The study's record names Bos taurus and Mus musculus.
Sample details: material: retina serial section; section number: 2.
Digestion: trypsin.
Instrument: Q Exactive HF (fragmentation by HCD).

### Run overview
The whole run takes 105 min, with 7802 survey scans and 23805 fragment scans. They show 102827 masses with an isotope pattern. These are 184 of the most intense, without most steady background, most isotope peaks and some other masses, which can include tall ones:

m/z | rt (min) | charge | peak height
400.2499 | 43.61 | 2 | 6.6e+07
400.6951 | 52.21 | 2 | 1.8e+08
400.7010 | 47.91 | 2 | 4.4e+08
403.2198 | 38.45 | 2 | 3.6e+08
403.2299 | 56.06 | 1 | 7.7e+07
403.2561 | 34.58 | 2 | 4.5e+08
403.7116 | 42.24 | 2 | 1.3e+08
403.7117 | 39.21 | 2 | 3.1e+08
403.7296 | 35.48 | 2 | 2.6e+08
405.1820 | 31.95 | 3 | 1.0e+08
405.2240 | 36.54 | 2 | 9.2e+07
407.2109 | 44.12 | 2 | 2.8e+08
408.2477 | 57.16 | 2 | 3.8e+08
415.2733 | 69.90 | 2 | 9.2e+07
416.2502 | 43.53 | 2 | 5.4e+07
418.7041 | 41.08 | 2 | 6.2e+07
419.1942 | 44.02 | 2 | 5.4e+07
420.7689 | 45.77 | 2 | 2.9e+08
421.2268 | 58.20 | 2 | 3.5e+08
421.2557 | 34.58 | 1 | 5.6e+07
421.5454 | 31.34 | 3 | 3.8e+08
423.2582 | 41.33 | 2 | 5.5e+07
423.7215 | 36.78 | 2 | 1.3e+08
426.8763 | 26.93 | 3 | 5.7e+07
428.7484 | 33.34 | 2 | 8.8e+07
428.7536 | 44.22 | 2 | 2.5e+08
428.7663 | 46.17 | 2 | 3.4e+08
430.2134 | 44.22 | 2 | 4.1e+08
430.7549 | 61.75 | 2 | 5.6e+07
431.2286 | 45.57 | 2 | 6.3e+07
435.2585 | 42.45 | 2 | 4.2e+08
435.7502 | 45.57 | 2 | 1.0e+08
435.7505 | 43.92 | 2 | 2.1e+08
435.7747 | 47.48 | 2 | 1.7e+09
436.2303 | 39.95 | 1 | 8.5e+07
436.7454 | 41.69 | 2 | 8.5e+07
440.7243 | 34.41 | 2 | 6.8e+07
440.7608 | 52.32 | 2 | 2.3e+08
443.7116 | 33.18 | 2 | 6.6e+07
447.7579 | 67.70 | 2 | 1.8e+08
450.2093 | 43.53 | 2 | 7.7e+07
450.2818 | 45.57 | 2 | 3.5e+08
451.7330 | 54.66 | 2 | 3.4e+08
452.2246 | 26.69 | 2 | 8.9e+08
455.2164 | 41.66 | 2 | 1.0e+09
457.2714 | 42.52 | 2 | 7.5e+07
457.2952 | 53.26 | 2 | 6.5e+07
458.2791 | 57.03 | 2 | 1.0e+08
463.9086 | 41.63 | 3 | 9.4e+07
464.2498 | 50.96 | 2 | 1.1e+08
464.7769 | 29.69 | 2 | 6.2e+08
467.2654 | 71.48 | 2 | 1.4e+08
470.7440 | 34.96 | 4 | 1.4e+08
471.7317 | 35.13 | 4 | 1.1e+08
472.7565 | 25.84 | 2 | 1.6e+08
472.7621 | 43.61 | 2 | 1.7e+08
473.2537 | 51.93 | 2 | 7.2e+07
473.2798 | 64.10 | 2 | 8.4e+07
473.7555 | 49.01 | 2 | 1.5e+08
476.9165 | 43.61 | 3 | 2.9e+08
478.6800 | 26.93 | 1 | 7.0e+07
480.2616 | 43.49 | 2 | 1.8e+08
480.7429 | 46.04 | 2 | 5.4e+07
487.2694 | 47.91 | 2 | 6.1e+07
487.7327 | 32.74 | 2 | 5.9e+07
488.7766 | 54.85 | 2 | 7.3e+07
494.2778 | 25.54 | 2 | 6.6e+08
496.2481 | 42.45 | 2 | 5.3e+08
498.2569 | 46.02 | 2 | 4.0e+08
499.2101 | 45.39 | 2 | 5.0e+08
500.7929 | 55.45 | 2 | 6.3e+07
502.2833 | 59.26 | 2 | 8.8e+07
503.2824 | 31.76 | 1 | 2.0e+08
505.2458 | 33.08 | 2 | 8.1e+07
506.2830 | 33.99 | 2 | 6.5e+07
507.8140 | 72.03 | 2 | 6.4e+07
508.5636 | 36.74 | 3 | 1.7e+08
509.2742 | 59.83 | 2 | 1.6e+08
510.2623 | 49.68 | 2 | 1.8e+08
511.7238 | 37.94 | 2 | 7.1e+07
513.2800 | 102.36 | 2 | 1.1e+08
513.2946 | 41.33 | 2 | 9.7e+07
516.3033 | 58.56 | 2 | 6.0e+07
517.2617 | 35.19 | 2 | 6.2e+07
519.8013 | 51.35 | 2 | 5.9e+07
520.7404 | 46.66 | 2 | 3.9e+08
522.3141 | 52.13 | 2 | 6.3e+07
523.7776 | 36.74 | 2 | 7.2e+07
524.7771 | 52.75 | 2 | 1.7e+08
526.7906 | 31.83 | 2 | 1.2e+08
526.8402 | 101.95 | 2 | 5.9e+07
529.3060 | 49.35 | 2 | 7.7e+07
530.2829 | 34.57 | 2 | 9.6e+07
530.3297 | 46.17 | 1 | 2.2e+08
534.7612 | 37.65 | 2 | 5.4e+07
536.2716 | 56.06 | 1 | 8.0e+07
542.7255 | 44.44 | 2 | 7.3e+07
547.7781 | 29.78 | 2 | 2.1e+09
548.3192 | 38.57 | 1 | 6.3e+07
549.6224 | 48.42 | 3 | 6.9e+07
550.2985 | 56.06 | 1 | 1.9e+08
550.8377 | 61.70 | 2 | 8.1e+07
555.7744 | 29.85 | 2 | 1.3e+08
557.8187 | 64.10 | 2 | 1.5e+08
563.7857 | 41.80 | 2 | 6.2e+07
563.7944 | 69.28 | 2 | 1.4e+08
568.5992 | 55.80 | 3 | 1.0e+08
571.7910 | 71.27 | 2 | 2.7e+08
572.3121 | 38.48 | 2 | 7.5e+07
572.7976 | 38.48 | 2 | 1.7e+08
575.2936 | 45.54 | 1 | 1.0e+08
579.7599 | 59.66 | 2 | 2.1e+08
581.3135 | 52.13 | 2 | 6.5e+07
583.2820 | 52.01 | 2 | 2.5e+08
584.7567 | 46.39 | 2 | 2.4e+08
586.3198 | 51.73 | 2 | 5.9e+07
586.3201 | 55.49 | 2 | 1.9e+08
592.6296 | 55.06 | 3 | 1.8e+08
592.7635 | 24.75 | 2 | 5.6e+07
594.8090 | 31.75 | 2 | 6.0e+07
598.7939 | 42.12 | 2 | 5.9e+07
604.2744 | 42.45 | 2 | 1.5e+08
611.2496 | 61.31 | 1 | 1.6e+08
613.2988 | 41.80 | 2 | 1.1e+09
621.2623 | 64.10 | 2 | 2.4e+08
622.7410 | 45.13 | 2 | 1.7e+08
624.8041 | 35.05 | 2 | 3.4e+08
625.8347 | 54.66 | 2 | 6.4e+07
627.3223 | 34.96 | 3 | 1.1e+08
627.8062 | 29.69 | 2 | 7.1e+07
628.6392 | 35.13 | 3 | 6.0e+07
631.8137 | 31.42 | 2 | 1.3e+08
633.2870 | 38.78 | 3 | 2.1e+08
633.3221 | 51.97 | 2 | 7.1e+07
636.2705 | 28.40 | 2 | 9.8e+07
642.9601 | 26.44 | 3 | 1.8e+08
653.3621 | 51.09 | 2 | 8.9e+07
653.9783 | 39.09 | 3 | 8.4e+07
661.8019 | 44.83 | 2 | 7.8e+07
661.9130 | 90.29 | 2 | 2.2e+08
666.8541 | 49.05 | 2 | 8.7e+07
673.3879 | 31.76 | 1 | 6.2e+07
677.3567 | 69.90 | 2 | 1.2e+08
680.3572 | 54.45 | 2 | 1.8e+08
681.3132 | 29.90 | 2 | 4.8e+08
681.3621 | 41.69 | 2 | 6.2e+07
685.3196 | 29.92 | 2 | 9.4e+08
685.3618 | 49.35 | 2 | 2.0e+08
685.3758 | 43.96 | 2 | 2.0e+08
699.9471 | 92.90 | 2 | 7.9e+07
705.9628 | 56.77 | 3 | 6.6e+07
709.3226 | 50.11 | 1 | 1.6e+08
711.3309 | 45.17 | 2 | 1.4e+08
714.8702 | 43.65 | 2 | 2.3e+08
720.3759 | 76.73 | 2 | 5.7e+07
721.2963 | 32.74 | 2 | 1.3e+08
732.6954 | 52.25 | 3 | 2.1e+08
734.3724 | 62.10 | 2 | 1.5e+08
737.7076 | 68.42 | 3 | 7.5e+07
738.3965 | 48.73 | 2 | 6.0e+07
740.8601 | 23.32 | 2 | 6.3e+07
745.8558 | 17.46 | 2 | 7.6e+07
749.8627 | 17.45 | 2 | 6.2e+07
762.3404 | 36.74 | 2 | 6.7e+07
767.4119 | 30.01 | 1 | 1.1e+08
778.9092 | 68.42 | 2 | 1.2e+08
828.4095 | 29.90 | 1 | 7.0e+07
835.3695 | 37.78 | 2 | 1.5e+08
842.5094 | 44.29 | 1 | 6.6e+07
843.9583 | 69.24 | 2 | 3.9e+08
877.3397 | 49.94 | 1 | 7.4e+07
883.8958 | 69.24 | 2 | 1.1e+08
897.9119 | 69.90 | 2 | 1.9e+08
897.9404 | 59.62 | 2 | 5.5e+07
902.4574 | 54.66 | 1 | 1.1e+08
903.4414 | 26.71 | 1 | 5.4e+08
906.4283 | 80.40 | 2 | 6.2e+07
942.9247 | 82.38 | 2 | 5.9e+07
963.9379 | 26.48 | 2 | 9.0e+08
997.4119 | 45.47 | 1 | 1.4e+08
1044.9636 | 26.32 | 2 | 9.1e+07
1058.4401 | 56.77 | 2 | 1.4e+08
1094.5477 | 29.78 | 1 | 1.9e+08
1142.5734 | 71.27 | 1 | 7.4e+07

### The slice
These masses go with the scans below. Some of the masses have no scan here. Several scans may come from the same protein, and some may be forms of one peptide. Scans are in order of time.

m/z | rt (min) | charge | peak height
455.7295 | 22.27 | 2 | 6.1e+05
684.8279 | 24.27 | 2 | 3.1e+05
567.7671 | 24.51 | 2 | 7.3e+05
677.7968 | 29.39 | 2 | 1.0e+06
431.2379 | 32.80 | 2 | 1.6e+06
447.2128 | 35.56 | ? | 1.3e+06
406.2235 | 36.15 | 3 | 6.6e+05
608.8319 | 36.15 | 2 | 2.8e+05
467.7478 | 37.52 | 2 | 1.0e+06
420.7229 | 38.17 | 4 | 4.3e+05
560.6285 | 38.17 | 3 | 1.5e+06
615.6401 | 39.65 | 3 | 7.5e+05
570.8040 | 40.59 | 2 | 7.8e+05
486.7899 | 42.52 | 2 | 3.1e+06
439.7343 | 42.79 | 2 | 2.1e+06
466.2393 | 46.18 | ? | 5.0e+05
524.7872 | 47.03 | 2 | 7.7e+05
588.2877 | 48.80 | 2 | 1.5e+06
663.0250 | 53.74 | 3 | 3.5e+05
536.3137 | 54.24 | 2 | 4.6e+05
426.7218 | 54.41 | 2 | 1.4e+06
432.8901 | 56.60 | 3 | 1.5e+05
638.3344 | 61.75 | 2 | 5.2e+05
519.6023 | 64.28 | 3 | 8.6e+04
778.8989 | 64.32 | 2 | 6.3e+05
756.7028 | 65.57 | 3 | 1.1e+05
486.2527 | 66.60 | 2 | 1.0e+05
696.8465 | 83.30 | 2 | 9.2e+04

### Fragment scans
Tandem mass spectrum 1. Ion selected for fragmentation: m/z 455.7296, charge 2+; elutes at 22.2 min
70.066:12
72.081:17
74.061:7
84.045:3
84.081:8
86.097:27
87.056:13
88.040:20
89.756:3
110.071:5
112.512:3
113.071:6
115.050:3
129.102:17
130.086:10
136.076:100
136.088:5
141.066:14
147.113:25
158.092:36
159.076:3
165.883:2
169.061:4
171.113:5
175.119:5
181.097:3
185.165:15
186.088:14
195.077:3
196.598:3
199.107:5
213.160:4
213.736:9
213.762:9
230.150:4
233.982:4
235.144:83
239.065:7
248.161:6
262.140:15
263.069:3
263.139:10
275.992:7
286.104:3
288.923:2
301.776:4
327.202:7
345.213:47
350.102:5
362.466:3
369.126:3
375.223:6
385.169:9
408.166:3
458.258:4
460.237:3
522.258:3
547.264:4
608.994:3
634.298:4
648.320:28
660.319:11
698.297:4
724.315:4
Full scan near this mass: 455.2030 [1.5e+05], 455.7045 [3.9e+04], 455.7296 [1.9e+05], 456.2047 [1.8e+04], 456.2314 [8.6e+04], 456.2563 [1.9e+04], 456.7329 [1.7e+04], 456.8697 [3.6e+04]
Fragment assignments: [(70.066, "imm P"), (72.081, "imm V"), (74.061, "imm T"), (84.081, "imm K-NH3"), (88.040, "imm D"), (129.102, "y1-H2O"), (130.086, "y1-NH3"), (136.076, "imm Y"), (147.113, "y1"), (171.113, "internal PT-CO"), (181.097, "internal PT-H2O"), (199.107, "internal PT"), (230.150, "y2-H2O"), (235.144, "a2"), (248.161, "y2"), (263.139, "b2"), (327.202, "y3-H2O"), (345.213, "y3"), (460.237, "y4"), (648.320, "y6")]
Peptide matches:
1) YVTSDPTK, 0.99

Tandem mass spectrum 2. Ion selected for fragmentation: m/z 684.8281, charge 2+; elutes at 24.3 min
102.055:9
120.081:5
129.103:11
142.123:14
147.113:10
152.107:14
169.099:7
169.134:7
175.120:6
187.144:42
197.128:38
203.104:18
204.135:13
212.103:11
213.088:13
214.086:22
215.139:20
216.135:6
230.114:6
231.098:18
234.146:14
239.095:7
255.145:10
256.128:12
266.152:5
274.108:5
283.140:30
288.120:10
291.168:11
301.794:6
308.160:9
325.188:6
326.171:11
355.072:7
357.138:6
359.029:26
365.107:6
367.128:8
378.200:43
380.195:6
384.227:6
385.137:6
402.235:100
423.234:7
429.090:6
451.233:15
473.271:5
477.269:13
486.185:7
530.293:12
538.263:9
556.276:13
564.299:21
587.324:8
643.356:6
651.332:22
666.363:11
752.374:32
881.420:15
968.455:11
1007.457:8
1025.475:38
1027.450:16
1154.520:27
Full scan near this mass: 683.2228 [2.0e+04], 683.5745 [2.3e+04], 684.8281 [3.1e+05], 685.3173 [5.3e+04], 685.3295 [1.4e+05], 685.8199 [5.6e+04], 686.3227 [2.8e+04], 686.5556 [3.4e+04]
Fragment assignments: [(102.055, "imm E"), (129.103, "y1-H2O"), (147.113, "y1"), (187.144, "a2"), (197.128, "b2-H2O"), (204.135, "y2"), (215.139, "b2"), (288.120, "internal TEG"), (291.168, "y3"), (326.171, "y7²⁺"), (378.200, "y4"), (477.269, "y5"), (564.299, "y6"), (651.332, "y7"), (752.374, "y8"), (881.420, "y9"), (968.455, "y10"), (1007.457, "y11-H2O"), (1025.475, "y11"), (1154.520, "y12")]
Peptide matches:
1) LTEGSETSSVSSGK, 0.99

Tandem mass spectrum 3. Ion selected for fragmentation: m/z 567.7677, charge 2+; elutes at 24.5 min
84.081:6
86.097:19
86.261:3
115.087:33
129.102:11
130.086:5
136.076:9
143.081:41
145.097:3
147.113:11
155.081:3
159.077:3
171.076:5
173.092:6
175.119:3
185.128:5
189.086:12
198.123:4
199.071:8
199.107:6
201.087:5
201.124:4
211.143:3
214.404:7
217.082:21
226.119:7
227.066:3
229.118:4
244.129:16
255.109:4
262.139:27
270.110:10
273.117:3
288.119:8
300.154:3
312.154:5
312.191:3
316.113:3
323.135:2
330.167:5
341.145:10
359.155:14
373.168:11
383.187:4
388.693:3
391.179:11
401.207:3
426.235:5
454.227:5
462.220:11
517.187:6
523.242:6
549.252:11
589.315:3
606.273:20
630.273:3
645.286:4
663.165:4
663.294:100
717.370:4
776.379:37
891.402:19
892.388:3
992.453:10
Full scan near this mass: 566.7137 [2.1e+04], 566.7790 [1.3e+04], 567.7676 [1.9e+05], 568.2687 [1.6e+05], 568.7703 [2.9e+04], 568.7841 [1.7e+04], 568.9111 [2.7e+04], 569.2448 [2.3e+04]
Fragment assignments: [(84.081, "imm K-NH3"), (86.097, "imm L/I"), (115.087, "a2"), (129.102, "y1-H2O"), (130.086, "y1-NH3"), (143.081, "b2"), (145.097, "internal AT-CO"), (147.113, "y1"), (155.081, "internal AT-H2O"), (159.077, "internal SA"), (173.092, "internal AT"), (189.086, "internal TD-CO"), (199.071, "internal TD-H2O"), (201.087, "internal AE"), (201.124, "internal DL-CO"), (217.082, "internal TD"), (226.119, "b3-H2O"), (229.118, "internal DL"), (244.129, "b3"), (262.139, "y2"), (270.110, "internal ATD-H2O"), (273.117, "internal GGSA"), (288.119, "internal ATD"), (312.154, "internal TDL-H2O"), (316.113, "internal AED"), (330.167, "internal TDL"), (341.145, "b4-H2O"), (359.155, "b4"), (373.168, "y3-H2O"), (388.693, "y8²⁺"), (391.179, "y3"), (454.227, "b5-H2O"), (462.220, "y4"), (523.242, "y11-H2O²⁺"), (549.252, "y5"), (606.273, "y6"), (645.286, "y7-H2O"), (663.294, "y7"), (776.379, "y8"), (891.402, "y9"), (992.453, "y10")]
Peptide matches:
1) AATDLGGSAEDK, 0.99

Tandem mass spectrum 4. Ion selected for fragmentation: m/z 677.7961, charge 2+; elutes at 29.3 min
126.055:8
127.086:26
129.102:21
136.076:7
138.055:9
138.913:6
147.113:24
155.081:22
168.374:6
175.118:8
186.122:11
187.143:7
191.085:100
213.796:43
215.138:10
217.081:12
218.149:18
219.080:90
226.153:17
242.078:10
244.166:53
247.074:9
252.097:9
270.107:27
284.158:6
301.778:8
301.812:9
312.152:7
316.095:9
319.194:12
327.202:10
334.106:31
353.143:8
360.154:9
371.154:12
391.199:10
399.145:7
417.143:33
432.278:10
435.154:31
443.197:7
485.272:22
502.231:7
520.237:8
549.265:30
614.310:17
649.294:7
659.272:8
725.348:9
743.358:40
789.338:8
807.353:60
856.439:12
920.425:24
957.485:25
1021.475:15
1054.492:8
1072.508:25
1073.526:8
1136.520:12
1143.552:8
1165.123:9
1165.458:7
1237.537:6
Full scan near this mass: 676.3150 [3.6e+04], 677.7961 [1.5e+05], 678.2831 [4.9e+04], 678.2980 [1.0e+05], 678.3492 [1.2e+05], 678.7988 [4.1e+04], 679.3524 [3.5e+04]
Fragment assignments: no ion series assigned
Peptide matches: no confident match

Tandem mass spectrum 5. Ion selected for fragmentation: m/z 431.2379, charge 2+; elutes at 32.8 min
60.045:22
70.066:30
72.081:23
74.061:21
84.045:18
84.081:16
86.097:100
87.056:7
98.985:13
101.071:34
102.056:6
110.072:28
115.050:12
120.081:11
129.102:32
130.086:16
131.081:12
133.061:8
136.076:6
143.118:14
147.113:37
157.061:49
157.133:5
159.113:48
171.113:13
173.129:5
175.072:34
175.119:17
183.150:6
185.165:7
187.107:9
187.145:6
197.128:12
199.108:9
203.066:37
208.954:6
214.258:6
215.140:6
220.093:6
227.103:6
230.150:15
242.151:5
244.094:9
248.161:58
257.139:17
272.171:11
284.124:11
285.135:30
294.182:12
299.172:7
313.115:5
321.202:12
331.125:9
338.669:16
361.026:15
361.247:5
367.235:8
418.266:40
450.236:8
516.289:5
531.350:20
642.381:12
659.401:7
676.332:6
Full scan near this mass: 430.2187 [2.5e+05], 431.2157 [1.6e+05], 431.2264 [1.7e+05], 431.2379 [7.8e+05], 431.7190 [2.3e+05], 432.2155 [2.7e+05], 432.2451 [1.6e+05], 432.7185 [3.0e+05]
Fragment assignments: [(60.045, "a1"), (74.061, "imm T"), (84.045, "imm Q-NH3"), (84.081, "imm K-NH3"), (86.097, "imm L/I"), (101.071, "imm Q"), (129.102, "y1-H2O"), (130.086, "y1-NH3"), (147.113, "y1"), (175.072, "a2"), (203.066, "b2"), (230.150, "y2-H2O"), (248.161, "y2"), (299.172, "internal QLG"), (313.115, "b3-H2O"), (321.202, "y6-H2O²⁺"), (331.125, "b3"), (361.247, "y3"), (418.266, "y4"), (531.350, "y5"), (642.381, "y6-NH3")]
Peptide matches:
1) SDQLGITK, 0.99

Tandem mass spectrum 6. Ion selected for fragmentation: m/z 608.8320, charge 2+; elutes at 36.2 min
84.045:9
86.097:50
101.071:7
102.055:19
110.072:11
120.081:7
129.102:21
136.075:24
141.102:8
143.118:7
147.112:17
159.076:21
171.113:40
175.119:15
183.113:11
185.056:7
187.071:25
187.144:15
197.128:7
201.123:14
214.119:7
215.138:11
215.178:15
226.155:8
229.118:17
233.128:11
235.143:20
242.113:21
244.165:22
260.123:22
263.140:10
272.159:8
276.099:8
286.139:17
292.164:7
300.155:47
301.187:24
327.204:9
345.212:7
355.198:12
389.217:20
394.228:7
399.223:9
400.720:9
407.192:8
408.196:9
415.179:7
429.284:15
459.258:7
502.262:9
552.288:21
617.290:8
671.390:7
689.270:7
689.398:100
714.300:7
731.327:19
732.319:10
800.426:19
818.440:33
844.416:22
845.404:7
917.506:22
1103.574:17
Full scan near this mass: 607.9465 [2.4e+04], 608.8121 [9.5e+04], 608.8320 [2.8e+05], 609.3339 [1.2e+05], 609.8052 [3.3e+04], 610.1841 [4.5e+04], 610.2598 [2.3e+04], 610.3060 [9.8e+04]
Fragment assignments: [(84.045, "imm E-H2O"), (86.097, "imm L/I"), (102.055, "imm E"), (129.102, "y1-H2O"), (136.075, "imm Y"), (143.118, "a2"), (147.112, "y1"), (159.076, "internal GE-CO"), (171.113, "b2"), (187.071, "internal GE"), (201.123, "internal EV-CO"), (226.155, "y2-H2O"), (229.118, "internal EV"), (244.165, "y2"), (272.159, "a3"), (286.139, "internal GEV"), (292.164, "internal YK"), (300.155, "b3"), (301.187, "y3"), (389.217, "internal PYK"), (399.223, "b4"), (400.720, "y7-H2O²⁺"), (415.179, "internal GEVE"), (429.284, "y4"), (459.258, "y8²⁺"), (552.288, "y10²⁺"), (689.398, "y6"), (800.426, "y7-H2O"), (818.440, "y7"), (917.506, "y8"), (1103.574, "y10")]
Peptide matches:
1) LGEVEPYKGPK, 0.99

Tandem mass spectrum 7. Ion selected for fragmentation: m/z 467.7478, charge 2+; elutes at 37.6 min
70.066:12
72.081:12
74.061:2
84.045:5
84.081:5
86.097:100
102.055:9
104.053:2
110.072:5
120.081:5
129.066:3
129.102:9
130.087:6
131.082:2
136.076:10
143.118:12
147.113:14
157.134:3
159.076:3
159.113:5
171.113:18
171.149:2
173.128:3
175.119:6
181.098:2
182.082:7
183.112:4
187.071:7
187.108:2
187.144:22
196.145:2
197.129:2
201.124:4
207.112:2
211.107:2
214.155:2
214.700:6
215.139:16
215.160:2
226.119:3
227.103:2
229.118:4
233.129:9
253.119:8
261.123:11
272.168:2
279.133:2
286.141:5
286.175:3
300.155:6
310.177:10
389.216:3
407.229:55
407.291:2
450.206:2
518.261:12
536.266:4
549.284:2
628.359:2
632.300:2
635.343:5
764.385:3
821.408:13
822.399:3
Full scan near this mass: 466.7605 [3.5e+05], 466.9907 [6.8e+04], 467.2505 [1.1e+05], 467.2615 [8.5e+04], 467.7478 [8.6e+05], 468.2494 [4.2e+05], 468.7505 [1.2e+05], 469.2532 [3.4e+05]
Relative to scan 6, the neutral mass is about 282.17 Da lighter. The peaks in common include that scan's b2, b3 and y1. Moved by the same mass: that scan's y6 to 407.229 (y3 here), y7 to 536.266 (y4 here), y8 to 635.343 (y5 here), y10 to 821.408 (y7 here).
Fragment assignments: [(70.066, "imm P"), (72.081, "imm V"), (84.045, "imm E-H2O"), (84.081, "imm K-NH3"), (86.097, "imm L/I"), (102.055, "imm E"), (129.102, "y1-H2O"), (130.087, "y1-NH3"), (136.076, "imm Y"), (143.118, "a2"), (147.113, "y1"), (159.076, "internal GE-CO"), (171.113, "b2"), (187.071, "internal GE"), (201.124, "internal EV-CO"), (211.107, "internal EV-H2O"), (227.103, "internal EP"), (229.118, "internal EV"), (233.129, "internal PY-CO"), (261.123, "internal PY"), (286.141, "internal GEV"), (300.155, "b3"), (310.177, "y2"), (389.216, "y3-H2O"), (407.229, "y3"), (518.261, "y4-H2O"), (536.266, "y4"), (635.343, "y5"), (764.385, "y6"), (821.408, "y7")]
Peptide matches:
1) LGEVEPYK, 0.99

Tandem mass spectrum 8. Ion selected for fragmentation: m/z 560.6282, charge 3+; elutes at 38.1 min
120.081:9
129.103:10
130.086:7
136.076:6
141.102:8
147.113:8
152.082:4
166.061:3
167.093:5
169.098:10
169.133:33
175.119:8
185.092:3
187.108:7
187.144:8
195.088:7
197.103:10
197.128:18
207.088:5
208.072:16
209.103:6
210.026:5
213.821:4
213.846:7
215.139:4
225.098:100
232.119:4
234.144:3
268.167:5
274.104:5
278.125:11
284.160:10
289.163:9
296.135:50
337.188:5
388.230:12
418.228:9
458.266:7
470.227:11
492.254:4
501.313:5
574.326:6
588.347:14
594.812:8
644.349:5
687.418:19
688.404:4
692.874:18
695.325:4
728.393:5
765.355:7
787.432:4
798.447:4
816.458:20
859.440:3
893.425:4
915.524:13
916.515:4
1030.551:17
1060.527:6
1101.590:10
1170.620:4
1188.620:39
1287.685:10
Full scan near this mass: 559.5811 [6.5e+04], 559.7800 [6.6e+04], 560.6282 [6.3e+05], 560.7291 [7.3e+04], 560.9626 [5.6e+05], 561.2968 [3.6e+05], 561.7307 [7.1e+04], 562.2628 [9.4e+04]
Fragment assignments: [(129.103, "y1-H2O"), (130.086, "y1-NH3"), (141.102, "internal AP-CO"), (147.113, "y1"), (169.098, "internal AP"), (169.133, "internal PV-CO"), (185.092, "internal PS"), (187.108, "internal VS"), (197.103, "a2"), (197.128, "internal PV"), (207.088, "b2-H2O"), (209.103, "internal HA"), (225.098, "b2"), (234.144, "y2"), (268.167, "internal APV"), (274.104, "internal SAD"), (278.125, "b3-H2O"), (284.160, "internal PVS"), (296.135, "b3"), (418.228, "y4"), (458.266, "y8²⁺"), (470.227, "internal PVSAD"), (492.254, "b5"), (574.326, "y5"), (594.812, "y11²⁺"), (644.349, "y12²⁺"), (687.418, "y6"), (692.874, "y13²⁺"), (728.393, "y14²⁺"), (765.355, "b8"), (798.447, "y7-H2O"), (816.458, "y7"), (915.524, "y8"), (1030.551, "y9"), (1101.590, "y10"), (1170.620, "y11-H2O"), (1188.620, "y11"), (1287.685, "y12")]
Peptide matches:
1) SHAPVSADVELRPSSK, 0.99

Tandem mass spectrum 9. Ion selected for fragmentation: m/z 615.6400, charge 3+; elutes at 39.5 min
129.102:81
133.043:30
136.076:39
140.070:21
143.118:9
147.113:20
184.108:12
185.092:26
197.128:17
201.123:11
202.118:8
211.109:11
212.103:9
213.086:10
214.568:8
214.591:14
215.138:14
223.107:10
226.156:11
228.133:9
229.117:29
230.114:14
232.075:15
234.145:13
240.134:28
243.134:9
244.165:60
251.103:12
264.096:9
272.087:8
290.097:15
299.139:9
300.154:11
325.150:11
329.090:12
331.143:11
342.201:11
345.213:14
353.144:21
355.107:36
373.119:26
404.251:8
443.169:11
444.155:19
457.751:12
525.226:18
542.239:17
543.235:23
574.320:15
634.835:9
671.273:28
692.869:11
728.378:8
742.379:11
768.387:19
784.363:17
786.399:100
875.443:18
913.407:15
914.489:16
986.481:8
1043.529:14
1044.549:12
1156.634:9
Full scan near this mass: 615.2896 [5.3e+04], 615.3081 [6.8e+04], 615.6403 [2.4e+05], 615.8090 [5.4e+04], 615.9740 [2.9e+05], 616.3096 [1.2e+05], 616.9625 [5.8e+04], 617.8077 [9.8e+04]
Fragment assignments: [(129.102, "y1-H2O"), (133.043, "imm C(cam)"), (147.113, "y1"), (201.123, "internal VE-CO"), (202.118, "a2"), (211.109, "internal VE-H2O"), (212.103, "b2-H2O"), (213.086, "b2-NH3"), (215.138, "internal EL-CO"), (226.156, "y2-H2O"), (228.133, "y4-H2O²⁺"), (229.117, "internal VE"), (230.114, "b2"), (232.075, "internal C[+57.0215]A"), (243.134, "internal EL"), (244.165, "y2"), (300.154, "internal AVE"), (331.143, "internal C[+57.0215]AV"), (342.201, "internal VEL"), (345.213, "y3"), (373.119, "b3-NH3"), (443.169, "b4-H2O"), (444.155, "b4-NH3"), (457.751, "y8²⁺"), (542.239, "b5-H2O"), (574.320, "y5"), (671.273, "b6-H2O"), (692.869, "y12²⁺"), (768.387, "y7-H2O"), (784.363, "b7-H2O"), (786.399, "y7"), (913.407, "b8-H2O"), (914.489, "y8"), (1043.529, "y9"), (1156.634, "y10")]
Peptide matches:
1) QTC[+57.0215]AVELEKPDTQTPK, 0.99

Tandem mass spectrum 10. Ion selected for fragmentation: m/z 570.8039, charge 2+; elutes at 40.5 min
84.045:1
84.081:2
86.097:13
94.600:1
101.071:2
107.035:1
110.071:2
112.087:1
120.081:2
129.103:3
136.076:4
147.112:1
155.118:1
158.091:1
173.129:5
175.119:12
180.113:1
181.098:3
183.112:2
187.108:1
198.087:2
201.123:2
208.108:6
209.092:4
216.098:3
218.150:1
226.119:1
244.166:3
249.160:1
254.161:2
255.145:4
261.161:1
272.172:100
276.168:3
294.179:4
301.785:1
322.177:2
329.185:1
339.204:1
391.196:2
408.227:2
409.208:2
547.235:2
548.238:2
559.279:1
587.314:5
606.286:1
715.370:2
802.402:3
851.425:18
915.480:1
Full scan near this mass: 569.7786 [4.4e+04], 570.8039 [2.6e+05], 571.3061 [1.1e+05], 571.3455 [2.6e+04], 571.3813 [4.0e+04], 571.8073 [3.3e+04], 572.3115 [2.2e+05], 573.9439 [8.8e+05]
Fragment assignments: [(84.045, "imm Q-NH3"), (86.097, "imm L/I"), (101.071, "a1"), (112.087, "imm R-NH3"), (158.091, "y1-NH3"), (173.129, "internal LS-CO"), (175.119, "y1"), (183.112, "internal LS-H2O"), (198.087, "internal SQ-H2O"), (201.123, "internal LS"), (208.108, "b2-H2O"), (209.092, "b2-NH3"), (216.098, "internal SQ"), (226.119, "b2"), (254.161, "y2-H2O"), (255.145, "y2-NH3"), (272.172, "y2"), (322.177, "b3-NH3"), (339.204, "b3"), (408.227, "b4-H2O"), (409.208, "b4-NH3"), (587.314, "y5"), (715.370, "y6"), (802.402, "y7"), (851.425, "b8-H2O"), (915.480, "y8")]
Peptide matches:
1) QPLSQSIDPR, 0.99

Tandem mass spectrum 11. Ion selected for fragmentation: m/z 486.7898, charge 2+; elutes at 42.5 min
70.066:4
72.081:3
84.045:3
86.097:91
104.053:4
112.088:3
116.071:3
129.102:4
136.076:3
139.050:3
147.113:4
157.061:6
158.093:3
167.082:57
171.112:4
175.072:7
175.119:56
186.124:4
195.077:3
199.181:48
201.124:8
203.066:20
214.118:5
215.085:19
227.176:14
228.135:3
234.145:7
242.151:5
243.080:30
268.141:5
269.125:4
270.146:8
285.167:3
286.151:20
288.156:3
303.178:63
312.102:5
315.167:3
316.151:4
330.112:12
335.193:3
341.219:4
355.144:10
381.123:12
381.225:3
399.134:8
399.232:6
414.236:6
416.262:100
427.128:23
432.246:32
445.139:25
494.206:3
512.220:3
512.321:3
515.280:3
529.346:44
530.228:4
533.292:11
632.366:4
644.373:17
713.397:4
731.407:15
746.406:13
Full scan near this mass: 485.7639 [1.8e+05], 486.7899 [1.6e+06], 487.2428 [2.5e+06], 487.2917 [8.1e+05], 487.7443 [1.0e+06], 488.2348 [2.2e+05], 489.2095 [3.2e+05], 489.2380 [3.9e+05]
Fragment assignments: [(70.066, "imm P"), (72.081, "imm V"), (86.097, "imm L/I"), (129.102, "y1-H2O"), (147.113, "y1"), (199.181, "a2"), (227.176, "b2"), (234.145, "y2"), (315.167, "internal NVT"), (335.193, "y3"), (341.219, "b3"), (414.236, "y4-H2O"), (432.246, "y4"), (515.280, "y5-H2O"), (533.292, "y5"), (632.366, "y6"), (746.406, "y7")]
Peptide matches:
1) LLNVTPTSK, 0.99

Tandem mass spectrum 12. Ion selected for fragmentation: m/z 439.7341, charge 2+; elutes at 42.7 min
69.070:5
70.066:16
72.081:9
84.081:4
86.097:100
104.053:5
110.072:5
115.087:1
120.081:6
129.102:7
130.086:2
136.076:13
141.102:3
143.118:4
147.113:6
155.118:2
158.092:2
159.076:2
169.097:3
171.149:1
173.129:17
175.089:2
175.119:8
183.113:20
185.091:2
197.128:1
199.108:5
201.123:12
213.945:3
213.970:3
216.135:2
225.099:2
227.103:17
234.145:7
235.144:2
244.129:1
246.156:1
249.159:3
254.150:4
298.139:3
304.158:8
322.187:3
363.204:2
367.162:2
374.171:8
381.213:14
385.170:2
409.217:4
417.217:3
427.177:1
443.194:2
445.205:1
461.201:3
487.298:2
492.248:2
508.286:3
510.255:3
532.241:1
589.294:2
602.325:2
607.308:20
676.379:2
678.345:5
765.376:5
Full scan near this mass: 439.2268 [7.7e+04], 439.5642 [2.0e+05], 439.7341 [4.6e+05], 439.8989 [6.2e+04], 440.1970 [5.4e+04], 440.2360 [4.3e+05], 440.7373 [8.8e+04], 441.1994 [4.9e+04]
Fragment assignments: [(70.066, "imm P"), (84.081, "imm K-NH3"), (86.097, "imm L/I"), (120.081, "imm F"), (129.102, "y1-H2O"), (130.086, "y1-NH3"), (141.102, "internal AP-CO"), (147.113, "y1"), (159.076, "internal SA"), (169.097, "internal AP"), (173.129, "a2"), (183.113, "b2-H2O"), (199.108, "internal PE-CO"), (201.123, "b2"), (216.135, "y2-H2O"), (227.103, "internal PE"), (234.145, "y2"), (254.150, "b3-H2O"), (298.139, "internal APE"), (304.158, "y5²⁺"), (363.204, "y3-H2O"), (374.171, "internal PEF"), (381.213, "y3"), (385.170, "internal SAPE"), (445.205, "internal APEF"), (461.201, "internal PEFS"), (492.248, "y4-H2O"), (510.255, "y4"), (589.294, "y5-H2O"), (607.308, "y5"), (678.345, "y6"), (765.376, "y7")]
Peptide matches:
1) ISAPEFSK, 0.99

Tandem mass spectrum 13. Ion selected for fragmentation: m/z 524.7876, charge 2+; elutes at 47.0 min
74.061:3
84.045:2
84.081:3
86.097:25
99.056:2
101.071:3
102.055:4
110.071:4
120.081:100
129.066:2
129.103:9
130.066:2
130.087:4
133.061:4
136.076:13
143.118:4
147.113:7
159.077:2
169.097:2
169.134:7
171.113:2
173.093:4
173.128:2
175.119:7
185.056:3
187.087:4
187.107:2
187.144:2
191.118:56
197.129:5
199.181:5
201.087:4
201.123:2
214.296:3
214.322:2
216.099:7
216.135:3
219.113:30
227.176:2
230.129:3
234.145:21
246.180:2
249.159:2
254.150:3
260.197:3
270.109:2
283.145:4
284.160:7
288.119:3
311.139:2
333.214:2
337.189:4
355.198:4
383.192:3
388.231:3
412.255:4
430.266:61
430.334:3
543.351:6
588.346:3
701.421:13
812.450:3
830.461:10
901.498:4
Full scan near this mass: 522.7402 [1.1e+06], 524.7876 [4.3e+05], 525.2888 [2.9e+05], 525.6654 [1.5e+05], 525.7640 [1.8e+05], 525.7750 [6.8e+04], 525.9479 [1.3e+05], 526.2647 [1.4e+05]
Fragment assignments: [(74.061, "imm T"), (84.045, "imm E-H2O"), (84.081, "imm K-NH3"), (86.097, "imm L/I"), (102.055, "imm E"), (120.081, "imm F"), (129.103, "y1-H2O"), (130.087, "y1-NH3"), (147.113, "y1"), (159.077, "internal GT"), (169.097, "internal VS-H2O"), (169.134, "internal PV-CO"), (173.093, "internal AE-CO"), (187.107, "internal VS"), (191.118, "a2"), (197.129, "internal PV"), (201.087, "internal AE"), (216.135, "y2-H2O"), (219.113, "b2"), (234.145, "y2"), (270.109, "internal EGT-H2O"), (284.160, "internal PVS"), (288.119, "internal EGT"), (333.214, "y3"), (412.255, "y4-H2O"), (430.266, "y4"), (543.351, "y5"), (701.421, "y7"), (812.450, "y8-H2O"), (830.461, "y8"), (901.498, "y9")]
Peptide matches:
1) FAEGTLPVSK, 0.99

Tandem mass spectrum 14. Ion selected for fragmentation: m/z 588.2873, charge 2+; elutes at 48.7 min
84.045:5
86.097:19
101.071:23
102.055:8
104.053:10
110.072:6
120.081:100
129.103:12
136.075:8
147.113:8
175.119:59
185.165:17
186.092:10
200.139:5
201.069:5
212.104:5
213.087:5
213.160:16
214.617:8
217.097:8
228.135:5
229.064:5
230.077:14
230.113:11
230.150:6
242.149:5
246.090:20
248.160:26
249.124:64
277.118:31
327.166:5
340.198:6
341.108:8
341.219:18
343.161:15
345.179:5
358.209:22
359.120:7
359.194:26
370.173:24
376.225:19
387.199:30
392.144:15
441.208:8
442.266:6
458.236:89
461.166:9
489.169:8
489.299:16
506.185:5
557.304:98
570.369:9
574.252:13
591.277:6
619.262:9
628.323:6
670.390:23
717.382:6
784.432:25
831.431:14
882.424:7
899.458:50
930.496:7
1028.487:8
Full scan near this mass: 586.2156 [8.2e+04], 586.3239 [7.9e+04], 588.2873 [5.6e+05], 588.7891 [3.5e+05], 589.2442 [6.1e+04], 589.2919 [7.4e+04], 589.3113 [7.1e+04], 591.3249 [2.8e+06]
Fragment assignments: [(84.045, "imm E-H2O"), (86.097, "imm L/I"), (102.055, "imm E"), (120.081, "imm F"), (175.119, "y1"), (185.165, "internal LV-CO"), (200.139, "internal NL-CO"), (213.087, "internal PD"), (213.160, "internal LV"), (228.135, "internal NL"), (230.077, "internal DN"), (249.124, "a2"), (277.118, "b2"), (341.108, "internal EDN-H2O"), (343.161, "internal DNL"), (359.120, "internal EDN"), (370.173, "y3-NH3"), (387.199, "y3"), (392.144, "b3"), (441.208, "y4-NH3"), (458.236, "y4"), (506.185, "b4"), (557.304, "y5"), (670.390, "y6"), (784.432, "y7"), (882.424, "y8-NH3"), (899.458, "y8")]
Peptide matches:
1) FEDNLVAPDR, 0.99

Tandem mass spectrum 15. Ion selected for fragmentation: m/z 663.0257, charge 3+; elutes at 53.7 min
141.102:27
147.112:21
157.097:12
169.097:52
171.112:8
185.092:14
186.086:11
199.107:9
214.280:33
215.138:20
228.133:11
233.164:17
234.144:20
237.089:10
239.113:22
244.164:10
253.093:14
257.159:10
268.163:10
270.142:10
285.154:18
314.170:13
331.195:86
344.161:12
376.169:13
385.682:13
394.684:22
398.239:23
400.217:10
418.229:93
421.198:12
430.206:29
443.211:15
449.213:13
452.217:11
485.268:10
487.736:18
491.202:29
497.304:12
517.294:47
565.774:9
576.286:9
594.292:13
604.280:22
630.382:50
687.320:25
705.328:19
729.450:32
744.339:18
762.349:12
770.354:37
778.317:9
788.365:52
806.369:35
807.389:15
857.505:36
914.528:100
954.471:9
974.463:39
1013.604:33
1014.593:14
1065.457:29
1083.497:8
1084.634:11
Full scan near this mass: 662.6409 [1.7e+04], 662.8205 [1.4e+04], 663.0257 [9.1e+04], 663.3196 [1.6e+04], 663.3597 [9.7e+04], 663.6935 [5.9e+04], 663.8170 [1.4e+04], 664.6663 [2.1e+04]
Fragment assignments: [(141.102, "internal PA-CO"), (147.112, "y1"), (157.097, "y3-H2O²⁺"), (169.097, "internal PA"), (171.112, "internal AV"), (185.092, "internal SP"), (186.086, "internal GGA"), (199.107, "internal TP"), (215.138, "internal LT"), (228.133, "internal AVG"), (234.144, "y2"), (239.113, "b2"), (253.093, "internal HD"), (268.163, "internal PAV"), (270.142, "internal TPA"), (285.154, "internal AVGG"), (314.170, "y3-NH3"), (331.195, "y3"), (344.161, "b6-H2O²⁺"), (376.169, "b3"), (394.684, "b7-H2O²⁺"), (400.217, "y4-H2O"), (418.229, "y4"), (443.211, "b8-H2O²⁺"), (452.217, "b8²⁺"), (487.736, "b9²⁺"), (491.202, "b4"), (517.294, "y5"), (565.774, "b11²⁺"), (576.286, "a5"), (594.292, "b12²⁺"), (604.280, "b5"), (630.382, "y6"), (687.320, "b6-H2O"), (705.328, "b6"), (729.450, "y7"), (788.365, "b7-H2O"), (806.369, "b7"), (857.505, "y9"), (914.528, "y10"), (974.463, "b9"), (1013.604, "y11"), (1084.634, "y12")]
Peptide matches:
1) THHDLTTPAVGGAVLVSPSK, 0.99

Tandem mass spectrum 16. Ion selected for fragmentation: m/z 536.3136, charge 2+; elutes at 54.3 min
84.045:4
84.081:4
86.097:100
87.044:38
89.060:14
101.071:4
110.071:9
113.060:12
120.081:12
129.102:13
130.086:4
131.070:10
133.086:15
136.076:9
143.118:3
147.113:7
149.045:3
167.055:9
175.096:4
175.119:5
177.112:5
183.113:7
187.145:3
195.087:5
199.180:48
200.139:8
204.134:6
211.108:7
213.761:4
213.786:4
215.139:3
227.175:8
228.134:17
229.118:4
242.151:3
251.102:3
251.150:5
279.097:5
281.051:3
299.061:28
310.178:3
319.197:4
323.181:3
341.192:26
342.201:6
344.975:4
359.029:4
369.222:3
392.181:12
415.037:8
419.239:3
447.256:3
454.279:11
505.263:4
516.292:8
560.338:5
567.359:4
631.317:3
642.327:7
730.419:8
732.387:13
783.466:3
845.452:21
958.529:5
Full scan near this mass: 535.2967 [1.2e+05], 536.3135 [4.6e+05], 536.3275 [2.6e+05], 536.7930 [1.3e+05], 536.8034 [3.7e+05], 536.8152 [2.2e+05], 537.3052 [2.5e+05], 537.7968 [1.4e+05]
Fragment assignments: [(84.081, "imm K-NH3"), (86.097, "imm L/I"), (110.071, "imm H"), (129.102, "y1-H2O"), (130.086, "y1-NH3"), (136.076, "imm Y"), (147.113, "y1"), (195.087, "internal HG"), (199.180, "a2"), (204.134, "y2"), (227.175, "b2"), (229.118, "internal ID"), (251.102, "internal DY-CO"), (251.150, "internal LH"), (279.097, "internal DY"), (323.181, "y3-H2O"), (341.192, "y3"), (342.201, "b3"), (392.181, "internal IDY"), (454.279, "y4"), (505.263, "b4"), (567.359, "y5"), (730.419, "y6"), (845.452, "y7"), (958.529, "y8")]
Peptide matches:
1) IIDYILHGK, 0.99

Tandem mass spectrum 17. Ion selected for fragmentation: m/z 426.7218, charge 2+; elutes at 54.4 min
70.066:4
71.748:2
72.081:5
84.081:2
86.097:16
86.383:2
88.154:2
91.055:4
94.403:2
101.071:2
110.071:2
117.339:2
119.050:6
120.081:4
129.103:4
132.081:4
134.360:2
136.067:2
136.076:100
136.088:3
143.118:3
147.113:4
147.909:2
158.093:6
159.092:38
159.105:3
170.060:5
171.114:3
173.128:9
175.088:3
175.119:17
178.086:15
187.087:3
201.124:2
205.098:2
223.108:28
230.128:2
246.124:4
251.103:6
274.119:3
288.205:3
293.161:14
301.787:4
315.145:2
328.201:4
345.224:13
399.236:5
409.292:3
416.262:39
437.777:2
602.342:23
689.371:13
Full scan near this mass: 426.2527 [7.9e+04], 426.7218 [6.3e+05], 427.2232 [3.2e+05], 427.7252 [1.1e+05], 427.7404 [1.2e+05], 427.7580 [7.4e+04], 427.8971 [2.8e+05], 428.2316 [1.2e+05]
Fragment assignments: [(86.097, "imm L/I"), (136.076, "imm Y"), (143.118, "internal GL-CO"), (158.093, "y1-NH3"), (159.092, "imm W"), (171.114, "internal GL"), (175.119, "y1"), (223.108, "a2"), (246.124, "internal SW-CO"), (251.103, "b2"), (274.119, "internal SW"), (288.205, "y2"), (293.161, "y5-NH3²⁺"), (315.145, "internal WAG"), (328.201, "y3-NH3"), (345.224, "y3"), (399.236, "y4-NH3"), (416.262, "y4"), (602.342, "y5"), (689.371, "y6")]
Peptide matches:
1) YSWAGLR, 0.99

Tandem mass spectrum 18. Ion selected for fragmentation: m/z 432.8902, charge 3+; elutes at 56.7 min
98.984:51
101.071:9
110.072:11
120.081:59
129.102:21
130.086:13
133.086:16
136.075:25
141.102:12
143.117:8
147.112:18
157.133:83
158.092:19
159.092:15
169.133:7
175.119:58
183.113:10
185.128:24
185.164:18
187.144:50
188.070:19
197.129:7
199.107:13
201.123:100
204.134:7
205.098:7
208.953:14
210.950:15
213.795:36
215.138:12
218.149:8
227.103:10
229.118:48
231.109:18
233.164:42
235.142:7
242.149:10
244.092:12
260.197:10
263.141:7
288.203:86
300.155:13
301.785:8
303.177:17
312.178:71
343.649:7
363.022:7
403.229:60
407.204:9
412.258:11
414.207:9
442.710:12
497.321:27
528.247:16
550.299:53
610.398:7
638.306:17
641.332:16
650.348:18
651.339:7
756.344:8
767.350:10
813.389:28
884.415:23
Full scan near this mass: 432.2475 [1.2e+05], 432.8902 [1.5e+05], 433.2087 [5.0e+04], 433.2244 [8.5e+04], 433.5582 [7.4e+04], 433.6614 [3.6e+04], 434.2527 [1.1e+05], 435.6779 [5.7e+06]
Fragment assignments: [(110.072, "imm H"), (157.133, "a2"), (158.092, "y1-NH3"), (175.119, "y1"), (185.128, "b2"), (242.149, "internal LAG"), (244.092, "internal AGD"), (300.155, "b3"), (312.178, "y2"), (407.204, "y7²⁺"), (442.710, "y8²⁺"), (528.247, "y4"), (638.306, "b7-H2O"), (641.332, "y5"), (813.389, "y7"), (884.415, "y8")]
Peptide matches:
1) ALDLAGDLTN[+0.9840]HR, 0.98

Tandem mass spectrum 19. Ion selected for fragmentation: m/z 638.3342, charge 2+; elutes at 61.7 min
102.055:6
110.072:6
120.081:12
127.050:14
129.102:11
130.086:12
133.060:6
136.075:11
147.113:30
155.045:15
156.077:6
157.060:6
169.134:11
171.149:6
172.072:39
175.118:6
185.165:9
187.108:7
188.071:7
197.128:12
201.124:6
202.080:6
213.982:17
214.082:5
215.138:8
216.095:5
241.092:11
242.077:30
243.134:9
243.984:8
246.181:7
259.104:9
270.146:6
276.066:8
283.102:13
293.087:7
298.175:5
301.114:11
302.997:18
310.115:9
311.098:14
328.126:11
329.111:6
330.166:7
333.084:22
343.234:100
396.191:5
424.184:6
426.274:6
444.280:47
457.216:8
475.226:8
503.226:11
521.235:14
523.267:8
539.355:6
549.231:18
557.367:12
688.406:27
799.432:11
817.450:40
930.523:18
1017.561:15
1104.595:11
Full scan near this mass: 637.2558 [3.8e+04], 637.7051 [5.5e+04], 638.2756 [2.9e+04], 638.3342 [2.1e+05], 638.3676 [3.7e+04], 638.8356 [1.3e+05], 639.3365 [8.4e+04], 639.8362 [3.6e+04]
Fragment assignments: [(102.055, "imm E"), (129.102, "y1-H2O"), (130.086, "y1-NH3"), (147.113, "y1"), (155.045, "b2-NH3"), (169.134, "internal PV-CO"), (172.072, "b2"), (197.128, "internal PV"), (201.124, "internal SL"), (202.080, "internal NS"), (215.138, "internal LT"), (241.092, "b3-H2O"), (242.077, "b3-NH3"), (243.134, "internal LE"), (246.181, "y2"), (259.104, "b3"), (298.175, "internal TPV"), (328.126, "b4-H2O"), (329.111, "b4-NH3"), (330.166, "internal SLE"), (343.234, "y3"), (426.274, "y4-H2O"), (444.280, "y4"), (539.355, "y5-H2O"), (557.367, "y5"), (688.406, "y6"), (799.432, "y7-H2O"), (817.450, "y7"), (1017.561, "y9"), (1104.595, "y10")]
Peptide matches:
1) GNSSLEMLTPVK, 0.99

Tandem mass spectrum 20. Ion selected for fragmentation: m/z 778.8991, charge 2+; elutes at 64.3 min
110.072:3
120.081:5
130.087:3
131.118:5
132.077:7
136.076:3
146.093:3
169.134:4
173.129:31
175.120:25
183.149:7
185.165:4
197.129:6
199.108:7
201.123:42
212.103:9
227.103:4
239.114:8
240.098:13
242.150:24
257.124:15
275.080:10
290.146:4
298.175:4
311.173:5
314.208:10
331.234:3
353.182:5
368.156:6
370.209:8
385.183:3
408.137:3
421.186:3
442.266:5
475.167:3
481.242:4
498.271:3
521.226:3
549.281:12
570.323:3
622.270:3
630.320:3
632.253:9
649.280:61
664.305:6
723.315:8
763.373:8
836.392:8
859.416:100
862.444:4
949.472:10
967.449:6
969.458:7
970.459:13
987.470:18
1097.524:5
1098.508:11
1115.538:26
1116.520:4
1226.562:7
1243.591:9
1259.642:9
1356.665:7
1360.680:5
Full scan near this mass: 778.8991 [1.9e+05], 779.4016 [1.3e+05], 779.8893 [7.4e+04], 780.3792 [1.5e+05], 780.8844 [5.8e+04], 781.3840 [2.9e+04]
Fragment assignments: [(173.129, "a2"), (175.120, "y1"), (201.123, "b2"), (242.150, "internal LQ"), (257.124, "internal QQ"), (290.146, "y2"), (314.208, "b3"), (370.209, "internal LQQ"), (385.183, "internal QQQ"), (421.186, "y3"), (442.266, "b4"), (475.167, "internal PMMD"), (570.323, "b5"), (632.253, "y5-NH3"), (649.280, "y5"), (859.416, "y7"), (969.458, "y8-H2O"), (987.470, "y8"), (1097.524, "y9-H2O"), (1098.508, "y9-NH3"), (1115.538, "y9"), (1226.562, "y10-NH3"), (1243.591, "y10"), (1356.665, "y11")]
Peptide matches:
1) TVLQQQPIPMMDR, 0.99

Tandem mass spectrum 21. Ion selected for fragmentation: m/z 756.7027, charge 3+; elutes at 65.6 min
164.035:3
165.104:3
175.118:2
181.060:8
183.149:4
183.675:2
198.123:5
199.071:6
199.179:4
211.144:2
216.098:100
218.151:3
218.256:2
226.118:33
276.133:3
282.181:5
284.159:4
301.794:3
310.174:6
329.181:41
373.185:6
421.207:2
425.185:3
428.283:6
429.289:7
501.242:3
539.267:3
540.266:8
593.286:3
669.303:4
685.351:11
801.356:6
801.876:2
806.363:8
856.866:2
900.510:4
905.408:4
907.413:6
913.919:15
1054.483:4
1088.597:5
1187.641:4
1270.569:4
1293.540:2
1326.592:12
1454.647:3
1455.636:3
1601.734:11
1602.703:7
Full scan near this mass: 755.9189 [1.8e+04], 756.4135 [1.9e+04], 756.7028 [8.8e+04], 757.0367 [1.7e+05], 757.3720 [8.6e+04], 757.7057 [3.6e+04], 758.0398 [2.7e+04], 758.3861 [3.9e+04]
Fragment assignments: [(183.149, "internal IP-CO"), (198.123, "internal PQ-CO"), (199.071, "b2-NH3"), (211.144, "internal IP"), (216.098, "b2"), (226.118, "internal PQ"), (276.133, "internal QF"), (310.174, "y2"), (329.181, "b3"), (373.185, "internal PQF"), (421.207, "y3-H2O"), (501.242, "internal PQFQ"), (540.266, "y4"), (669.303, "y5"), (801.356, "y13²⁺"), (806.363, "y6"), (905.408, "y15-NH3²⁺"), (907.413, "y7"), (913.919, "y15²⁺"), (1054.483, "y8"), (1326.592, "y11"), (1454.647, "y12"), (1601.734, "y13")]
Peptide matches:
1) SQIIPQFQGNTFTHETEYK, 0.99

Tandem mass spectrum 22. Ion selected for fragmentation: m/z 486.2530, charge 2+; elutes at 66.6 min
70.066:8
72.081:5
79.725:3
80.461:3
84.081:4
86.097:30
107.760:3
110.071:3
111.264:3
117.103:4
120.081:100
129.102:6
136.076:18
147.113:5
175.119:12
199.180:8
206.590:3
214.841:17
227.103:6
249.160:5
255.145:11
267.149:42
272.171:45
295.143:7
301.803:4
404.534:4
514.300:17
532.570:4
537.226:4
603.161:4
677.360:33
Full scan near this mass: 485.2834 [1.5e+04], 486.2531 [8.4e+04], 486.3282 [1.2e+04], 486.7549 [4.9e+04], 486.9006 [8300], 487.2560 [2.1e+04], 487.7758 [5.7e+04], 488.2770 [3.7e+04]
Fragment assignments: [(70.066, "imm P"), (86.097, "imm L/I"), (120.081, "imm F"), (136.076, "imm Y"), (175.119, "y1"), (227.103, "internal EP"), (255.145, "y2-NH3"), (267.149, "a2"), (272.171, "y2"), (295.143, "b2"), (514.300, "y4"), (677.360, "y5")]
Peptide matches:
1) FFYLEPR, 0.90

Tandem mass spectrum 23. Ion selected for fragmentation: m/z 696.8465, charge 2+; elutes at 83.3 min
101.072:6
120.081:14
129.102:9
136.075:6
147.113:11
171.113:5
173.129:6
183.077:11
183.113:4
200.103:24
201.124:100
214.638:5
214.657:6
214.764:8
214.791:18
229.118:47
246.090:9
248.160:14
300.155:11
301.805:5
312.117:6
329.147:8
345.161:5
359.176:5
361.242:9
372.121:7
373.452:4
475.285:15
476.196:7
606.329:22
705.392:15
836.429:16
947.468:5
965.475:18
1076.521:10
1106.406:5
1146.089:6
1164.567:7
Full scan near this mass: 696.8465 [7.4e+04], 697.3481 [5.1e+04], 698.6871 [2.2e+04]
Fragment assignments: [(101.072, "imm Q"), (129.102, "y1-H2O"), (147.113, "y1"), (200.103, "internal AQ"), (201.124, "a2"), (229.118, "b2"), (246.090, "internal MN"), (248.160, "y2"), (300.155, "b3"), (329.147, "internal AQE"), (361.242, "y3"), (475.285, "y4"), (476.196, "internal MVMN"), (606.329, "y5"), (705.392, "y6"), (836.429, "y7"), (947.468, "y8-H2O"), (965.475, "y8"), (1076.521, "y9-NH3"), (1164.567, "y10")]
Peptide matches:
1) DIAQEMVMNLTK, 0.99

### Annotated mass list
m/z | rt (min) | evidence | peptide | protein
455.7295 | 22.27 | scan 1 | YVTSDPTK | Pde6c
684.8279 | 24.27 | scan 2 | LTEGSETSSVSSGK | Mdm1
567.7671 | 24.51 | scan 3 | AATDLGGSAEDK | Pde6c
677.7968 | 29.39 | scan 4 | unknown | -
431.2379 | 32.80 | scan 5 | SDQLGITK | Mdm1
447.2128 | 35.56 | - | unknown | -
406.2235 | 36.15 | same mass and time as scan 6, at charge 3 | LGEVEPYKGPK | Pde6c
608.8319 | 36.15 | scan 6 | LGEVEPYKGPK | Pde6c
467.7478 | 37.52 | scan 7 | LGEVEPYK | Pde6c
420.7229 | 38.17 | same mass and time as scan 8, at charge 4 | SHAPVSADVELRPSSK | Mdm1
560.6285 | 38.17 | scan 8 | SHAPVSADVELRPSSK | Mdm1
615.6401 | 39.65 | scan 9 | QTC[+57.0215]AVELEKPDTQTPK | Mdm1
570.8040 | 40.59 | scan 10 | QPLSQSIDPR | Mdm1
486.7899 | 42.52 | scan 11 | LLNVTPTSK | Pde6c
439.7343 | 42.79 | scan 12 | ISAPEFSK | Pde6c
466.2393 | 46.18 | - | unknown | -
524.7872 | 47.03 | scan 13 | FAEGTLPVSK | a variant or close relative of Mdm1
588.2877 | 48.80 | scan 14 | FEDNLVAPDR | Pde6c
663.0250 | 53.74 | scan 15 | THHDLTTPAVGGAVLVSPSK | Mdm1
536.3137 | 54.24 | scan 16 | IIDYILHGK | Pde6c
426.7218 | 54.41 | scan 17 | YSWAGLR | Mdm1
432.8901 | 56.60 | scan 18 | ALDLAGDLTN[+0.9840]HR | Mdm1
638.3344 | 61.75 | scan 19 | GNSSLEMLTPVK | Mdm1
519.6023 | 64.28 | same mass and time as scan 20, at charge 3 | TVLQQQPIPMMDR | Pde6c
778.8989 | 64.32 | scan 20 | TVLQQQPIPMMDR | Pde6c
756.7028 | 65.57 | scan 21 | SQIIPQFQGNTFTHETEYK | Mdm1
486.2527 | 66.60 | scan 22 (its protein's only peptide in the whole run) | FFYLEPR | ORM1 (rests on one peptide)
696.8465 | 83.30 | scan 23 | DIAQEMVMNLTK | Pde6c

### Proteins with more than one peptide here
- Scans 1, 3, 6, 7, 11, 12, 14, 16, 20 and 23: 10 peptides of Cone cGMP-specific 3',5'-cyclic phosphodiesterase subunit alpha' (Pde6c, Q91ZQ1). These scans cover residues 114-132, 200-207, 298-308, 320-328, 450-461, 703-710, 754-766 and 842-853 of its 861 residues.
- Scans 2, 5, 8, 9, 10, 13, 15, 17, 18, 19 and 21: 11 peptides of Nuclear protein MDM1 (Mdm1, Q9D067) or of its close relatives.